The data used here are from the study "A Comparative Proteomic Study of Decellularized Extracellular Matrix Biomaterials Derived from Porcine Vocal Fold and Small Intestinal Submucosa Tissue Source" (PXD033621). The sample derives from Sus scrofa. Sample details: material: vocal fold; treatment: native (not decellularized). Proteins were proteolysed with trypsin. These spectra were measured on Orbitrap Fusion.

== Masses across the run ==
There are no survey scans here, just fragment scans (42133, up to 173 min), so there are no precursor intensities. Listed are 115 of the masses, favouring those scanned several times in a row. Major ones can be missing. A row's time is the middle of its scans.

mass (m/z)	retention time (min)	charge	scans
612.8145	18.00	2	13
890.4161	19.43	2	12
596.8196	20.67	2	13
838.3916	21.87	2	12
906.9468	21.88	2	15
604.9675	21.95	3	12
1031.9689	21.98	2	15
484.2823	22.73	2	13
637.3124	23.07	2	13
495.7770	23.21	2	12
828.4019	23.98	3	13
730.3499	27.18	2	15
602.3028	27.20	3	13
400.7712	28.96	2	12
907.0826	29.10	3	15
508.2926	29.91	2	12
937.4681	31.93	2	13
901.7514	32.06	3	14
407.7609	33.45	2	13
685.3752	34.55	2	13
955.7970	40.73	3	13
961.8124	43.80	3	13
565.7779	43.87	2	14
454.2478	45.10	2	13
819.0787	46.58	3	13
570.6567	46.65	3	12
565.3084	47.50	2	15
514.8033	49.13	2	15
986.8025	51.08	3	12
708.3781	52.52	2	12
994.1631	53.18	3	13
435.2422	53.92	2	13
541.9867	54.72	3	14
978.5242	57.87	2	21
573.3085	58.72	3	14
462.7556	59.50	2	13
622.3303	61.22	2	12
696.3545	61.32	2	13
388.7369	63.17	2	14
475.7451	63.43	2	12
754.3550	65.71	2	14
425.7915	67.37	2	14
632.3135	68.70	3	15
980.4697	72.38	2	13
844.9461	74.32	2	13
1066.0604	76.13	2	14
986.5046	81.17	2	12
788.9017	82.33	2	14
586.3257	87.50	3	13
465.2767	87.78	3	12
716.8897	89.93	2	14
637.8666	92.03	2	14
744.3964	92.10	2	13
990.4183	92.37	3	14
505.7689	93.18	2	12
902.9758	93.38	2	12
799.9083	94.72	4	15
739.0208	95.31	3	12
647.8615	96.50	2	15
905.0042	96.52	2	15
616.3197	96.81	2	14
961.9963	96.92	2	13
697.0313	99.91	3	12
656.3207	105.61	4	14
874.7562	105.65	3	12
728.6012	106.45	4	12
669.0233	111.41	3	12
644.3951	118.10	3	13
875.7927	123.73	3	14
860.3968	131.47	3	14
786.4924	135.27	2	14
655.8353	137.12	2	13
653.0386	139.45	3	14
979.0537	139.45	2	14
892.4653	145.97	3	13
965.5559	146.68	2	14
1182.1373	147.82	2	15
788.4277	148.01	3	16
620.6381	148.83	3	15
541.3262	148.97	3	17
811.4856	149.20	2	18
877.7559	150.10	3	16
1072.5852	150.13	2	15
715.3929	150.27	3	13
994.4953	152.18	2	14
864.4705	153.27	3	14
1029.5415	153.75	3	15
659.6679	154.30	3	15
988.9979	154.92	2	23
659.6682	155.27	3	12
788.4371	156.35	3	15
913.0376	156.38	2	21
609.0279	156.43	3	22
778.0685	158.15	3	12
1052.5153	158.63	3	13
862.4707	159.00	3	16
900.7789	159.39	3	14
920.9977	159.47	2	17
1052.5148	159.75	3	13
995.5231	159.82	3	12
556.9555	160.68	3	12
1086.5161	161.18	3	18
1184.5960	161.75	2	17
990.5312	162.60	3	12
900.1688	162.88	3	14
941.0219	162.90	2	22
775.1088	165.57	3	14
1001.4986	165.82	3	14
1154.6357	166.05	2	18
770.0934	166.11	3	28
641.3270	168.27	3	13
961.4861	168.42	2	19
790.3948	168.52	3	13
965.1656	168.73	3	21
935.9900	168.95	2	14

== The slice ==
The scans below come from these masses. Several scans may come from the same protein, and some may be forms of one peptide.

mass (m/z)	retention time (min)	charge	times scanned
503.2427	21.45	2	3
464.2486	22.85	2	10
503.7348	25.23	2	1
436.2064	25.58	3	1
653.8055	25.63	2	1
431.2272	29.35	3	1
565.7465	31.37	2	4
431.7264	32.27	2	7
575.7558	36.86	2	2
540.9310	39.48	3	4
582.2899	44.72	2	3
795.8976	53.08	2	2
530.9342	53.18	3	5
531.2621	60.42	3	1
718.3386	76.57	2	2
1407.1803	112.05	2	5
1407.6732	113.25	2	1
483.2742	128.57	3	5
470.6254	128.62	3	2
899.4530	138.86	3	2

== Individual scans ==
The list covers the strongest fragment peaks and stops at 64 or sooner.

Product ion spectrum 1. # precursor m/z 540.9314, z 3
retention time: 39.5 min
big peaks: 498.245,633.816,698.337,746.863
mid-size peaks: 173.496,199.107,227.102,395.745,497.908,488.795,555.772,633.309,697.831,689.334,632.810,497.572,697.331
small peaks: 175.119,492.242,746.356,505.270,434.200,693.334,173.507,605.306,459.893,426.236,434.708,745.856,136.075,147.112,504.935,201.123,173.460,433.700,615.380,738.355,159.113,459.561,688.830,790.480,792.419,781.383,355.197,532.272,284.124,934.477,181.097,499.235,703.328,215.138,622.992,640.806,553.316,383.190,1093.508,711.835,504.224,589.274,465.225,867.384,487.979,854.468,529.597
Fragment ions: 175.119 y1 +R | 434.708 y6^2 | 499.235 y7^2 +E | 555.772 y8^2 +I | 605.306 y9^2 +V | 633.816 y10^2 +G | 698.337 y11^2 +E | 746.863 y12^2 +P | 498.245 y12^3 | 1093.508 y8-17 | 689.334 y11-18^2 | 738.355 y12-17^2 | 199.107 int. PE-28 | 227.102 int. PE | 284.124 int. PEG | 383.190 int. PEGV | 136.075 imm(Y)
Ranked matches:
1) GAPEGVIERC[Carboxymethyl]NYVR - near certain

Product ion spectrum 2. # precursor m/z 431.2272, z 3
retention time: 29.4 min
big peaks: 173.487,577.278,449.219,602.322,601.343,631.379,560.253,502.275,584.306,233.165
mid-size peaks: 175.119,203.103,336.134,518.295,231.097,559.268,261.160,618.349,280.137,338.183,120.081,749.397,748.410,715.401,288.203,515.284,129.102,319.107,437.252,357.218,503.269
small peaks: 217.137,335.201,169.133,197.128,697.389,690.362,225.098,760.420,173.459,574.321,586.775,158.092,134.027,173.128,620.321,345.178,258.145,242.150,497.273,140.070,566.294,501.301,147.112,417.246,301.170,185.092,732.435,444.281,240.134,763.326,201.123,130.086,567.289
Fragment ions: 175.119 y1 +R | 336.134 y2 +C[Carboxymethyl] | 449.219 y3 +L | 577.278 y4 +Q | 690.362 y5 +I | 258.145 b2 +KE | 357.218 b3 +V | 515.284 b5 +TG | 602.322 b6 +S | 715.401 b7 +I | 158.092 y1-17 | 319.107 y2-17 | 559.268 y4-18 | 560.253 y4-17 | 240.134 b2-18 | 497.273 b5-18 | 584.306 b6-18 | 697.389 b7-18 | 574.321 a6 | 345.178 int. VTGS
Ranked matches:
1) KEVTGSIQLC[Carboxymethyl]R - near certain
Probable second peptide in the scan: TEITELR/2 at m/z 431.24, with 231.097 b2 | 288.203 y2 | 417.246 y3 | 518.295 y4 | 631.379 y5 | 760.420 y6

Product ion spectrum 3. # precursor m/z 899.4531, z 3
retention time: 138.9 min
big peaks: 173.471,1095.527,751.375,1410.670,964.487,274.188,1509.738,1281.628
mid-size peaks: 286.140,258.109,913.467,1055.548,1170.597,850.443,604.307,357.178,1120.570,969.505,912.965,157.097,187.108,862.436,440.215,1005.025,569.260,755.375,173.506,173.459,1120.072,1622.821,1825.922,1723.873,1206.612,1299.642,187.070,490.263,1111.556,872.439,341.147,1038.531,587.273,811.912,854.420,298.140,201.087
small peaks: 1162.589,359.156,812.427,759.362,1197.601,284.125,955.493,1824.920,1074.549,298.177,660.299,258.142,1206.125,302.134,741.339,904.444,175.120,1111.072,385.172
Fragment ions: 175.120 y1 +R | 274.188 y2 +V | 490.263 y4 +TD | 604.307 y5 +N | 751.375 y6 +F | 850.443 y7 +V | 964.487 y8 +N | 1095.527 y9 +M | 1281.628 y10 +K[Carboxymethyl] | 1410.670 y11 +E | 1509.738 y12 +V | 755.375 y12^2 | 1622.821 y13 +L | 811.912 y13^2 | 1723.873 y14 +T | 862.436 y14^2 | 1824.920 y15 +T | 912.965 y15^2 | 969.505 y16^2 +L | 1005.025 y17^2 +A | 1055.548 y18^2 +T | 1120.072 y19^2 +E | 1170.597 y20^2 +T | 157.097 b2 +VG | 286.140 b3 +E | 357.178 b4 +A | 587.273 b6 +TE | 872.439 b9 +TAL | 904.444 y15-17^2 | 1111.072 y19-18^2 | 1111.556 y19-17^2 | 1197.601 y21-17^2 | 440.215 b5-18 | 569.260 b6-18 | 741.339 b8-18 | 854.420 b9-18 | 258.142 a3 | 187.070 int. GE | 201.087 int. EA | 258.109 int. GEA | 284.125 int. EAT-18 | 302.134 int. EAT | 359.156 int. GEAT | 913.467 y15^2+i | 1120.570 y19^2+i | 1825.922 y15+i
Ranked matches:
1) VGEATETALTTLVEK[Carboxymethyl]MNVFNTDVR - likely

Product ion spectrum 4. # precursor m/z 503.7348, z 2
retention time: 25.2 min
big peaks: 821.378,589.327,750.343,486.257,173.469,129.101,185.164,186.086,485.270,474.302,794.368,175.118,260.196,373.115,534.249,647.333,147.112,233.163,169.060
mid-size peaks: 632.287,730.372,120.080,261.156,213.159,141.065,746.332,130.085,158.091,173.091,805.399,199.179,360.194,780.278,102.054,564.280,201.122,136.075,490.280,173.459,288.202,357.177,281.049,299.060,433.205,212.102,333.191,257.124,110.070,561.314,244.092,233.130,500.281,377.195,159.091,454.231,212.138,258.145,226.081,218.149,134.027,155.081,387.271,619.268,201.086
Fragment ions: 175.118 y1 +R | 288.202 y2 +I | 387.271 y3 +V | 474.302 y4 +S | 589.327 y5 +N[Deamidated] | 750.343 y6 +C[Carboxymethyl] | 821.378 y7 +A | 186.086 b2 +AN | 257.124 b3 +A | 169.060 b2-17 | 158.091 a2
Ranked matches:
1) ANAC[Carboxymethyl]N[Deamidated]SVIR - near certain

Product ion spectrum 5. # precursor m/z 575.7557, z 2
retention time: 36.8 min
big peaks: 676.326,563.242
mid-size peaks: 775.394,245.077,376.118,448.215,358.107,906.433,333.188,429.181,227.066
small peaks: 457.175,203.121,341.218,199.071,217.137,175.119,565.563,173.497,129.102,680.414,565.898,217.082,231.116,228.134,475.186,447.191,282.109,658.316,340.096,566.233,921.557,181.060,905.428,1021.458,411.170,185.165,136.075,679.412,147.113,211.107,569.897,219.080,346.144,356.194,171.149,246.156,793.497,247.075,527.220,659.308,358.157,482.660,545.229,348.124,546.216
Fragment ions: 175.119 y1 +R | 246.156 y2 +A | 333.188 y3 +S | 448.215 y4 +D | 563.242 y5 +D | 676.326 y6 +L | 775.394 y7 +V | 906.433 y8 +M | 1021.458 y9 +D | 245.077 b2 +ED | 376.118 b3 +M | 475.186 b4 +V | 545.229 y5-18 | 546.216 y5-17 | 658.316 y6-18 | 227.066 b2-18 | 358.107 b3-18 | 457.175 b4-18 | 217.082 a2 | 348.124 a3 | 447.191 a4 | 203.121 int. MV-28 | 219.080 int. DM-28 | 231.116 int. MV | 247.075 int. DM | 346.144 int. DMV
Ranked matches:
1) EDMVLDDSAR - near certain

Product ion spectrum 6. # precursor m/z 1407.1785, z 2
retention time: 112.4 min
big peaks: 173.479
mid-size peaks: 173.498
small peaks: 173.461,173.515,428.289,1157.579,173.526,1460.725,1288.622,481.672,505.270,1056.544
Fragment ions: 428.289 y4 | 1056.544 y11 | 1157.579 y12 +T | 1288.622 y13 +M | 1460.725 y15 +TA | 505.270 b4
Ranked matches:
1) IVEYLQSYDEITAMTGDGVNDAPALK - toss-up

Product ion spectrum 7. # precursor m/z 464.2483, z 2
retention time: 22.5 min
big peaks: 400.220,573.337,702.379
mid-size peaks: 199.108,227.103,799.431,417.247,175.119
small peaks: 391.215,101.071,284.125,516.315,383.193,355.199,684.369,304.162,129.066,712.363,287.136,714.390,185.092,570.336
Fragment ions: 175.119 y1 +R | 304.162 y2 +E | 417.247 y3 +I | 516.315 y4 +V | 573.337 y5 +G | 702.379 y6 +E | 799.431 y7 +P | 400.220 y7^2 | 129.066 b2 +GA | 287.136 y2-17 | 684.369 y6-18 | 391.215 y7-18^2 | 101.071 a2 | 199.108 int. PE-28 | 227.103 int. PE | 284.125 int. PEG | 383.193 int. PEGV
Ranked matches:
1) GAPEGVIER - near certain

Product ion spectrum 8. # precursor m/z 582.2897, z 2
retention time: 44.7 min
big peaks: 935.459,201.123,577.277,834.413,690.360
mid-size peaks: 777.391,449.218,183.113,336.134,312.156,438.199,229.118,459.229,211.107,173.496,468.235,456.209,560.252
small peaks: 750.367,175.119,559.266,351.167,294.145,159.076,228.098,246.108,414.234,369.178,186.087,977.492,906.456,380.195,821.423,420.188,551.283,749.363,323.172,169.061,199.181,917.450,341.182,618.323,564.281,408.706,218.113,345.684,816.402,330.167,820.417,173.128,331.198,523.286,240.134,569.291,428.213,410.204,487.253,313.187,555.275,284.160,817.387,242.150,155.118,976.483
Against scan 2, this peptide measures about 128.09 Da lighter. The peaks in common include that scan's y1, y2, y3, y4 and y5. Moved by the same mass: that scan's b3 to 229.118 (b2 here).
Fragment ions: 175.119 y1 +R | 336.134 y2 +C[Carboxymethyl] | 449.218 y3 +L | 577.277 y4 +Q | 690.360 y5 +I | 345.684 y5^2 | 777.391 y6 +S | 834.413 y7 +G | 935.459 y8 +T | 468.235 y8^2 | 229.118 b2 +EV | 330.167 b3 +T | 559.266 y4-18 | 560.252 y4-17 | 380.195 y6-18^2 | 816.402 y7-18 | 817.387 y7-17 | 408.706 y7-18^2 | 917.450 y8-18 | 459.229 y8-18^2 | 211.107 b2-18 | 312.156 b3-18 | 369.178 b4-18 | 456.209 b5-18 | 569.291 b6-18 | 201.123 a2 | 159.076 int. TG | 228.098 int. TGS-18 | 242.150 int. IQ | 246.108 int. TGS
Ranked matches:
1) EVTGSIQLC[Carboxymethyl]R - near certain

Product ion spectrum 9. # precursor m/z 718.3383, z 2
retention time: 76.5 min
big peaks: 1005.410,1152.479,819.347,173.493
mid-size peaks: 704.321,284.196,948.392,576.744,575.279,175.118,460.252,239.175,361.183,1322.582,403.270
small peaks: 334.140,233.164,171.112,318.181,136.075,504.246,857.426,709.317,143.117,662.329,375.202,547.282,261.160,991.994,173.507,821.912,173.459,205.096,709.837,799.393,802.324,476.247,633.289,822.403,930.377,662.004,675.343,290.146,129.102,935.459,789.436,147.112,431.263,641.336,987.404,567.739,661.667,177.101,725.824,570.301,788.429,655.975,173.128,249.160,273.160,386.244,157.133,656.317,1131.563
Fragment ions: 175.118 y1 +R | 290.146 y2 +D | 361.183 y3 +A | 460.252 y4 +V | 575.279 y5 +D | 704.321 y6 +E | 819.347 y7 +N[Deamidated] | 948.392 y8 +E | 1005.410 y9 +G | 1152.479 y10 +F | 576.744 y10^2 | 633.289 y11^2 +I | 1322.582 y12 +G | 171.112 b2 +IG | 284.196 b3 +I | 431.263 b4 +F | 802.324 y7-17 | 930.377 y8-18 | 987.404 y9-18 | 567.739 y10-18^2 | 143.117 a2 | 403.270 a4 | 177.101 int. FG-28 | 205.096 int. FG | 233.164 int. IF-28 | 261.160 int. IF | 318.181 int. GIF | 334.140 int. FGE | 375.202 int. GIFG
Ranked matches:
1) IGIFGEN[Deamidated]EDVADR - near certain

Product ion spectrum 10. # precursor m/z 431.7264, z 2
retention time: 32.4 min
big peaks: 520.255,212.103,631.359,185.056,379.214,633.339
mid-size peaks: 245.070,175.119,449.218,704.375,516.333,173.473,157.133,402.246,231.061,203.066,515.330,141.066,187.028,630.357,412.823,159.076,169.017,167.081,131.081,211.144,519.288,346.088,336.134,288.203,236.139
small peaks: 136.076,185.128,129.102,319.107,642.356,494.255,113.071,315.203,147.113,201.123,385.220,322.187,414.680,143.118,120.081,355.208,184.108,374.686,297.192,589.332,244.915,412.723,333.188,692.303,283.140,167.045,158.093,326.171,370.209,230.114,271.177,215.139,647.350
Fragment ions: 175.119 y1 +R | 336.134 y2 +C[Carboxymethyl] | 449.218 y3 +I | 520.255 y4 +A | 633.339 y5 +I | 704.375 y6 +A | 159.076 b2 +GT | 230.114 b3 +A | 158.093 y1-17 | 319.107 y2-17 | 141.066 b2-18 | 212.103 b3-18 | 131.081 a2
Ranked matches:
1) GTAIAIC[Carboxymethyl]R - near certain

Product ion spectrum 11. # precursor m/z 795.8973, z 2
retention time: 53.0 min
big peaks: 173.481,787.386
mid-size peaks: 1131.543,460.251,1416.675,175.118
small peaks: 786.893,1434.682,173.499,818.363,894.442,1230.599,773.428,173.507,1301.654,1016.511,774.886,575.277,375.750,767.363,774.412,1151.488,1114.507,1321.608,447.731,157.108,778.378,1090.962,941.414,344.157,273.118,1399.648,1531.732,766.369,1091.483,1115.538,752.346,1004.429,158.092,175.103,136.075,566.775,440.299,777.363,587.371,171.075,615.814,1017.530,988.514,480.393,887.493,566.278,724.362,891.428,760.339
Compared with scan 9, this peptide measures about 155.12 Da heavier. Recurring here: that scan's y1, y4 and y5.
Fragment ions: 175.118 y1 +R | 460.251 y4 +VAD | 575.277 y5 +D | 818.363 y7 +NE | 1004.429 y9 +GE | 1151.488 y10 +F | 1321.608 y12 +GI | 1434.682 y13 +I | 440.299 b4 | 587.371 b5 +F | 773.428 b7 +GE | 1016.511 b9 +NE | 1131.543 b10 +D | 566.278 b10^2 | 1230.599 b11 +V | 615.814 b11^2 | 1301.654 b12 +A | 1416.675 b13 +D | 157.108 y1-18 | 158.092 y1-17 | 273.118 y2-17 | 344.157 y3-17 | 1114.507 b10-17 | 1399.648 b13-17 | 988.514 a9 | 786.893 precursor-18^2 | 787.386 precursor-17^2 | 566.775 b10^2+i
Ranked matches:
1) RIGIFGENEDVADR - near certain

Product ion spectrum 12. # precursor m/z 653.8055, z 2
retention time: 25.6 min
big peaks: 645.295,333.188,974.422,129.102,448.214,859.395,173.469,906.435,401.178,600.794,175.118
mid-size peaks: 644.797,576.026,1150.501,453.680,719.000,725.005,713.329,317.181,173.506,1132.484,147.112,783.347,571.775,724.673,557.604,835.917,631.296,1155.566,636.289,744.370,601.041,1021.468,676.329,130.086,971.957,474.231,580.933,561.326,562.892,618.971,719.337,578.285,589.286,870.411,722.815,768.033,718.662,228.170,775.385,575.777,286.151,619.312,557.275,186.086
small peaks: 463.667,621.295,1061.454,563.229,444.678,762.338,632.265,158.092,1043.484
Against scan 5, the neutral mass is about 156.10 Da heavier. Shared peaks include scan 5's y1, y3, y4, y6, y7, y8 and y9. Shifted by that mass: scan 5's b2 to 401.178 (b3 here).
Fragment ions: 175.118 y1 +R | 333.188 y3 +SA | 448.214 y4 +D | 676.329 y6 +LD | 775.385 y7 +V | 906.435 y8 +M | 1021.468 y9 +D | 1150.501 y10 +E | 286.151 b2 +RE | 401.178 b3 +D | 744.370 b6 +MVL | 859.395 b7 +D | 974.422 b8 +D | 1061.454 b9 +S | 1132.484 b10 +A | 158.092 y1-17 | 644.797 precursor-18^2 | 645.295 precursor-17^2
Ranked matches:
1) REDMVLDDSAR - near certain

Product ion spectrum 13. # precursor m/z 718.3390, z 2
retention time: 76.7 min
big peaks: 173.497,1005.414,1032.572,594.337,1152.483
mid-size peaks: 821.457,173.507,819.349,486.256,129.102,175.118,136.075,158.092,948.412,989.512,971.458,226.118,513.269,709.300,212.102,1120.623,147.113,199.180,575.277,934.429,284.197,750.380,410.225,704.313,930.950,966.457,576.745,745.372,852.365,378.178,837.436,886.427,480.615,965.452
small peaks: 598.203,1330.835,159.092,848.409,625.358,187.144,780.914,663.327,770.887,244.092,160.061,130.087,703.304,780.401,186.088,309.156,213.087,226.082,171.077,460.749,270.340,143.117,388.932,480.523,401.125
Same precursor as scan 9 and at about the same time. Recurring here: that scan's b3, y1, y5, y6, y7, y9, y10 and y10^2.
Fragment ions: 175.118 y1 +R | 575.277 y5 | 704.313 y6 +E | 819.349 y7 +N[Deamidated] | 1005.414 y9 +GE | 1152.483 y10 +F | 576.745 y10^2 | 284.197 b3 +IGI | 158.092 y1-17 | 143.117 a2
Ranked matches:
1) IGIFGEN[Deamidated]EDVADR - near certain

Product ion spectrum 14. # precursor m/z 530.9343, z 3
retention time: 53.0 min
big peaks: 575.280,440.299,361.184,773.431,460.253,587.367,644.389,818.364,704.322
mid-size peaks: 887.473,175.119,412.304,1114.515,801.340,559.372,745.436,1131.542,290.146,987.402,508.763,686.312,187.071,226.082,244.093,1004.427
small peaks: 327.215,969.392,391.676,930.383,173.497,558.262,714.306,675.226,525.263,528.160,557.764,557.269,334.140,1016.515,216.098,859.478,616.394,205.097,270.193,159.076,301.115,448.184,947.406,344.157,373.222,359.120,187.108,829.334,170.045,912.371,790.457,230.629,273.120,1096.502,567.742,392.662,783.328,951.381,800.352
The same neutral mass as scan 11, at another charge and at about the same time. The peaks in common include scan 11's b7, b9, b10, y1, y4, y5, y7 and y9.
Fragment ions: 175.119 y1 +R | 290.146 y2 +D | 361.184 y3 +A | 460.253 y4 +V | 230.629 y4^2 | 575.280 y5 +D | 704.322 y6 +E | 818.364 y7 +N | 947.406 y8 +E | 1004.427 y9 +G | 270.193 b2 +RI | 327.215 b3 +G | 440.299 b4 +I | 587.367 b5 +F | 644.389 b6 +G | 773.431 b7 +E | 887.473 b8 +N | 1016.515 b9 +E | 508.763 b9^2 | 1131.542 b10 +D | 273.120 y2-17 | 344.157 y3-17 | 557.269 y5-18 | 686.312 y6-18 | 800.352 y7-18 | 801.340 y7-17 | 930.383 y8-17 | 987.402 y9-17 | 567.742 y10-17^2 | 1114.515 b10-17 | 557.764 b10-17^2 | 412.304 a4 | 559.372 a5 | 616.394 a6 | 745.436 a7 | 859.478 a8 | 525.263 precursor-17^3 | 159.076 int. GE-28 | 187.071 int. GE | 205.097 int. FG | 216.098 int. EN-28 | 226.082 int. EN-18 | 244.093 int. EN | 301.115 int. GEN | 334.140 int. FGE | 359.120 int. NED | 448.184 int. FGEN | 558.262 b10-17^2+i
Ranked matches:
1) RIGIFGENEDVADR - near certain

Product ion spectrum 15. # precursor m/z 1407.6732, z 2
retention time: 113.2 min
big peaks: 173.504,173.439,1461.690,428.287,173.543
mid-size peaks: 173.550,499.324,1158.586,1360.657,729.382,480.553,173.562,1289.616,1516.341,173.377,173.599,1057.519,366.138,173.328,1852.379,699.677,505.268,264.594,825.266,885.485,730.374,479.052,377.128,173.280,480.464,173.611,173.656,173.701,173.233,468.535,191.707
Fragment ions: 428.287 y4 | 499.324 y5 +A | 729.382 y7 +N[Deamidated]D | 885.485 y9 +GV | 1057.519 y11 +GD | 1158.586 y12 +T | 1289.616 y13 +M | 1360.657 y14 +A | 1461.690 y15 +T | 505.268 b4
Ranked matches:
1) IVEYLQSYDEITAMTGDGVN[Deamidated]DAPALK - very likely

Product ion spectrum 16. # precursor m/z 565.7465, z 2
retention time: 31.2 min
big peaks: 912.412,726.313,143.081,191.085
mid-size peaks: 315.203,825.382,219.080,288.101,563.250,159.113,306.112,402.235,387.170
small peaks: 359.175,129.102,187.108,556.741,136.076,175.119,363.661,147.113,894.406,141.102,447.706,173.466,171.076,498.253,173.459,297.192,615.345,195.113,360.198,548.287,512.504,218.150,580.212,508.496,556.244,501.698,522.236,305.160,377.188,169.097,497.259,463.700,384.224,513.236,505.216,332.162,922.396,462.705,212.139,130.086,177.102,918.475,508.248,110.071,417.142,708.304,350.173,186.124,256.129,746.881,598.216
Fragment ions: 147.113 y1 +K | 218.150 y2 +A | 315.203 y3 +P | 402.235 y4 +S | 563.250 y5 +C[Carboxymethyl] | 726.313 y6 +Y | 363.661 y6^2 | 825.382 y7 +V | 912.412 y8 +S | 522.236 y9^2 +M | 219.080 b2 +SM | 306.112 b3 +S | 129.102 y1-18 | 130.086 y1-17 | 297.192 y3-18 | 384.224 y4-18 | 708.304 y6-18 | 894.406 y8-18 | 447.706 y8-18^2 | 288.101 b3-18 | 387.170 b4-18 | 191.085 a2 | 556.741 precursor-18^2 | 141.102 int. PA-28 | 159.113 int. SV-28 | 169.097 int. PA | 187.108 int. SV | 256.129 int. SPA | 332.162 int. SVY-18 | 350.173 int. SVY | 417.142 int. C[Carboxymethyl]SPA | 136.076 imm(Y)
Ranked matches:
1) SMSVYC[Carboxymethyl]SPAK - near certain

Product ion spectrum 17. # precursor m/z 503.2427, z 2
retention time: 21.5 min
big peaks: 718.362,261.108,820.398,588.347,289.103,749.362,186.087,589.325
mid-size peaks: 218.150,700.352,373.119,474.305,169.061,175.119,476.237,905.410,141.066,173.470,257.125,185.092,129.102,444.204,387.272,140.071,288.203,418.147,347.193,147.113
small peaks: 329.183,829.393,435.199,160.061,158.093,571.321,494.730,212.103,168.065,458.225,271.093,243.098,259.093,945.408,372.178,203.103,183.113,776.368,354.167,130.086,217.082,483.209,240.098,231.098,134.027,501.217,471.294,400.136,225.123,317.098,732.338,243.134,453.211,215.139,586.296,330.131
Against scan 4, this peptide measures about 0.98 Da lighter. Shared peaks include that scan's b2, b3, y1, y2, y3 and y4. Moved by the same mass: that scan's y5 to 588.347, y6 to 749.362, y7 to 820.398.
Fragment ions: 175.119 y1 +R | 288.203 y2 +I | 387.272 y3 +V | 474.305 y4 +S | 588.347 y5 +N | 749.362 y6 +C[Carboxymethyl] | 820.398 y7 +A | 186.087 b2 +AN | 257.125 b3 +A | 571.321 y5-17 | 732.338 y6-17 | 169.061 b2-17 | 240.098 b3-17 | 158.093 a2 | 494.730 precursor-17^2
Ranked matches:
1) ANAC[Carboxymethyl]NSVIR - near certain

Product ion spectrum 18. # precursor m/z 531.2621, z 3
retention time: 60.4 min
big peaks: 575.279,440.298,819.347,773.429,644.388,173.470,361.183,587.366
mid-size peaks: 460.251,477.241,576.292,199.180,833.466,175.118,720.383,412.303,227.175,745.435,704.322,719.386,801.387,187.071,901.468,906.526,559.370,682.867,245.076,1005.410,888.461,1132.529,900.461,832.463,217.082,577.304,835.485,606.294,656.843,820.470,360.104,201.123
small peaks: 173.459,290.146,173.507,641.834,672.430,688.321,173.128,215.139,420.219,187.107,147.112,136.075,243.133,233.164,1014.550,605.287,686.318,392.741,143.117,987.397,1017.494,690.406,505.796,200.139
Against scan 14, the neutral mass is about 0.98 Da heavier. The peaks in common include that scan's b6, b7, y1, y2, y3, y4, y5 and y6. Moved by the same mass: scan 14's b8 to 888.461, b9 to 1017.494, b10 to 1132.529, y7 to 819.347, y9 to 1005.410.
Fragment ions: 175.118 y1 +R | 290.146 y2 +D | 361.183 y3 +A | 460.251 y4 +V | 575.279 y5 +D | 704.322 y6 +E | 819.347 y7 +N[Deamidated] | 1005.410 y9 +GE | 440.298 b4 | 587.366 b5 +F | 644.388 b6 +G | 773.429 b7 +E | 888.461 b8 +N[Deamidated] | 1017.494 b9 +E | 1132.529 b10 +D | 987.397 y9-18 | 412.303 a4 | 559.370 a5 | 745.435 a7 | 187.071 int. GE | 217.082 int. EN[Deamidated]-28 | 245.076 int. EN[Deamidated] | 360.104 int. N[Deamidated]ED
Ranked matches:
1) RIGIFGEN[Deamidated]EDVADR - near certain

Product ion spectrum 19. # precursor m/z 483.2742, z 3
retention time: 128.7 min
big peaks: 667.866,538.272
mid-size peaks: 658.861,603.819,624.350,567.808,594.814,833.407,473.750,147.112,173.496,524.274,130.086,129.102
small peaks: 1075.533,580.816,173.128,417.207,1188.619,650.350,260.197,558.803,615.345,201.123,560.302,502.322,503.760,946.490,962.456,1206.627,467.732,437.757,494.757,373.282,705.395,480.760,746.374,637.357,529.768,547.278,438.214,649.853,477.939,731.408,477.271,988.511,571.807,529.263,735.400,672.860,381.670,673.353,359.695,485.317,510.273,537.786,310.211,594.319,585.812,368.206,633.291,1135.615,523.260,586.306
Fragment ions: 147.112 y1 +K | 260.197 y2 +L | 373.282 y3 +I | 502.322 y4 +E | 567.808 y10^2 | 624.350 y11^2 +L | 667.866 y12^2 +S | 201.123 b2 +IS | 946.490 b9 | 1075.533 b10 +E | 1188.619 b11 +I | 129.102 y1-18 | 130.086 y1-17 | 510.273 y9-18^2 | 558.803 y10-18^2 | 615.345 y11-18^2 | 658.861 y12-18^2 | 173.128 a2 | 477.271 precursor-18^3 | 310.211 int. LPV | 633.291 int. PVIGLD[Cation:Ca]
Ranked matches:
1) ISLPVIGLDEILK and a calcium ion in place of two protons (+37.947 Da), position not fixed by the fragments - very likely

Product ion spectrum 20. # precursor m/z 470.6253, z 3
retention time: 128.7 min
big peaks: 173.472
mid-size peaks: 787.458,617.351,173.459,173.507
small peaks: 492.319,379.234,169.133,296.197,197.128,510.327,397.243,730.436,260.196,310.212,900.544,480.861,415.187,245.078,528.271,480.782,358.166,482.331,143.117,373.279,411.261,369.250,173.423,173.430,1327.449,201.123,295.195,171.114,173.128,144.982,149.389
Compared with scan 19, this peptide measures about 37.95 Da lighter. Recurring here: scan 19's b2, y2 and y3.
Fragment ions: 260.196 y2 +LK | 373.279 y3 +I | 617.351 y5 +DE | 730.436 y6 +L | 787.458 y7 +G | 900.544 y8 +I | 201.123 b2 +IS | 411.261 b4 +LP | 510.327 b5 +V | 296.197 b3-18 | 492.319 b5-18 | 173.128 a2 | 482.331 a5 | 310.212 int. LPV | 397.243 int. SLPV
Ranked matches:
1) ISLPVIGLDEILK - near certain

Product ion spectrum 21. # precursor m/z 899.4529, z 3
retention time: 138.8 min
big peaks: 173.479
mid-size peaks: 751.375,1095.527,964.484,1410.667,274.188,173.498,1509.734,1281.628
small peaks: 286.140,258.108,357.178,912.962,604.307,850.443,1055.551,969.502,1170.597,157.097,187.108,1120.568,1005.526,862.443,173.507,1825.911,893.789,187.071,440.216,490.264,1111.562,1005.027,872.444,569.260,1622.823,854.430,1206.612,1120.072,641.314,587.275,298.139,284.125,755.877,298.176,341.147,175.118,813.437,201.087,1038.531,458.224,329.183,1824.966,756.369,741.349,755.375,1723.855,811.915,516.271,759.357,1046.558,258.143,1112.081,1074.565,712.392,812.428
Fragment ions: 175.118 y1 +R | 274.188 y2 +V | 490.264 y4 +TD | 604.307 y5 +N | 751.375 y6 +F | 850.443 y7 +V | 964.484 y8 +N | 1095.527 y9 +M | 1281.628 y10 +K[Carboxymethyl] | 641.314 y10^2 | 1410.667 y11 +E | 1509.734 y12 +V | 755.375 y12^2 | 1622.823 y13 +L | 811.915 y13^2 | 1723.855 y14 +T | 862.443 y14^2 | 912.962 y15^2 +T | 969.502 y16^2 +L | 1005.027 y17^2 +A | 1055.551 y18^2 +T | 1120.072 y19^2 +E | 1170.597 y20^2 +T | 157.097 b2 +VG | 286.140 b3 +E | 357.178 b4 +A | 458.224 b5 +T | 587.275 b6 +E | 759.357 b8 +TA | 872.444 b9 +L | 1046.558 y18-18^2 | 1111.562 y19-17^2 | 440.216 b5-18 | 569.260 b6-18 | 741.349 b8-18 | 854.430 b9-18 | 1038.531 b19-17^2 | 258.143 a3 | 329.183 a4 | 893.789 precursor-17^3 | 187.071 int. GE | 201.087 int. EA | 258.108 int. GEA | 755.877 y12^2+i | 1005.526 y17^2+i | 1120.568 y19^2+i
Ranked matches:
1) VGEATETALTTLVEK[Carboxymethyl]MNVFNTDVR - likely

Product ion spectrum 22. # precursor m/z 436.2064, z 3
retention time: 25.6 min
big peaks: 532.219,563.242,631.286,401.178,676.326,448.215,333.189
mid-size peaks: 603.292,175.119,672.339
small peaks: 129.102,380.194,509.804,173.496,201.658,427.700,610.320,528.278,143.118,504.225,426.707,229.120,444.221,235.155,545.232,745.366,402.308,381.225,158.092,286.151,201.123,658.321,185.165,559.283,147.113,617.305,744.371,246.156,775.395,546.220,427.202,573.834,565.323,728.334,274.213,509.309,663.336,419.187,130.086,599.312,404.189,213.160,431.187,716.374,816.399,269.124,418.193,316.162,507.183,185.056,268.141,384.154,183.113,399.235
The same neutral mass as scan 12, in a different charge state and at about the same time. Shared peaks include scan 12's b2, b3, b6, y1, y3, y4, y6 and y7.
Fragment ions: 175.119 y1 +R | 246.156 y2 +A | 333.189 y3 +S | 448.215 y4 +D | 563.242 y5 +D | 676.326 y6 +L | 775.395 y7 +V | 286.151 b2 +RE | 401.178 b3 +D | 532.219 b4 +M | 631.286 b5 +V | 744.371 b6 +L | 158.092 y1-17 | 316.162 y3-17 | 431.187 y4-17 | 545.232 y5-18 | 546.220 y5-17 | 658.321 y6-18 | 268.141 b2-18 | 269.124 b2-17 | 384.154 b3-17 | 504.225 a4 | 603.292 a5 | 716.374 a6 | 185.165 int. VL-28 | 201.123 int. LD-28 | 213.160 int. VL | 229.120 int. LD
Ranked matches:
1) REDMVLDDSAR - near certain

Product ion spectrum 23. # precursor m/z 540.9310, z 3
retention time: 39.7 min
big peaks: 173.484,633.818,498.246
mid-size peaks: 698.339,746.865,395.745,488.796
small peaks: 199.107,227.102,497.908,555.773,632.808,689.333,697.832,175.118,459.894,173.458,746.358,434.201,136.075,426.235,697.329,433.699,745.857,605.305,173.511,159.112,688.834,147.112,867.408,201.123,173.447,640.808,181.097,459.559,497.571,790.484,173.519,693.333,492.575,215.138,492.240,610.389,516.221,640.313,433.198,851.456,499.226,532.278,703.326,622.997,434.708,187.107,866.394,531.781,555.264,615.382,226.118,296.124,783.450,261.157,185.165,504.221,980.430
Same precursor as scan 1 and at about the same time. Recurring here: that scan's y6^2, y7^2, y8^2, y9^2, y10^2, y11^2, y12^2 and y12^3.
Fragment ions: 175.118 y1 +R | 434.708 y6^2 | 499.226 y7^2 +E | 555.773 y8^2 +I | 605.305 y9^2 +V | 633.818 y10^2 +G | 698.339 y11^2 +E | 746.865 y12^2 +P | 498.246 y12^3 | 226.118 b3 +GAP | 980.430 y7-17 | 689.333 y11-18^2 | 136.075 imm(Y)
Ranked matches:
1) GAPEGVIERC[Carboxymethyl]NYVR - near certain

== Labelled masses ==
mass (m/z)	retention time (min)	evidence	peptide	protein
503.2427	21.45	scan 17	ANAC[Carboxymethyl]NSVIR	ATP2A1
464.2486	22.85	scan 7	GAPEGVIER	ATP2A1
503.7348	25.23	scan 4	ANAC[Carboxymethyl]N[Deamidated]SVIR	ATP2A1
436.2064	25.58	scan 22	REDMVLDDSAR	ATP2A1
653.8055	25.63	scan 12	REDMVLDDSAR	ATP2A1
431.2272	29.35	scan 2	KEVTGSIQLC[Carboxymethyl]R	ATP2A1
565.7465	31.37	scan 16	SMSVYC[Carboxymethyl]SPAK	ATP2A1
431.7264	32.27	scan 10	GTAIAIC[Carboxymethyl]R	ATP2A1
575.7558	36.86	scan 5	EDMVLDDSAR	ATP2A1
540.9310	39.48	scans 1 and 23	GAPEGVIERC[Carboxymethyl]NYVR	ATP2A1
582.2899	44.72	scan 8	EVTGSIQLC[Carboxymethyl]R	ATP2A1
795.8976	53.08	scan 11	RIGIFGENEDVADR	ATP2A1
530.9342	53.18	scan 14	RIGIFGENEDVADR	ATP2A1
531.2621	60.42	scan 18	RIGIFGEN[Deamidated]EDVADR	ATP2A1
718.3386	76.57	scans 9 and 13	IGIFGEN[Deamidated]EDVADR	ATP2A1
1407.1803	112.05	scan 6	IVEYLQSYDEITAMTGDGVNDAPALK (uncertain)	ATP2A1, if the peptide is right
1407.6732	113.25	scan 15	IVEYLQSYDEITAMTGDGVN[Deamidated]DAPALK	ATP2A1
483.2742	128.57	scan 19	ISLPVIGLDEILK plus a calcium ion in place of two protons (+37.947 Da), site not determined	ATP2A1
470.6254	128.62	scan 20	ISLPVIGLDEILK	ATP2A1
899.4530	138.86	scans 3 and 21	VGEATETALTTLVEK[Carboxymethyl]MNVFNTDVR (uncertain)	ATP2A1, if the peptide is right

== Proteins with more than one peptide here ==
- Scans 1, 2, 4, 5, 7, 8, 9, 10, 11, 12, 13, 14, 15, 16, 17, 18, 19, 20, 22 and 23: 13 peptides of Calcium-transporting ATPase (ATP2A1, A0A8D1AY45). These scans cover residues 468-476, 493-502, 515-528, 572-582, 604-614, 629-650, 686-711 and 972-984 of its 1078 residues. Scans 3, 6 and 21 may belong here too.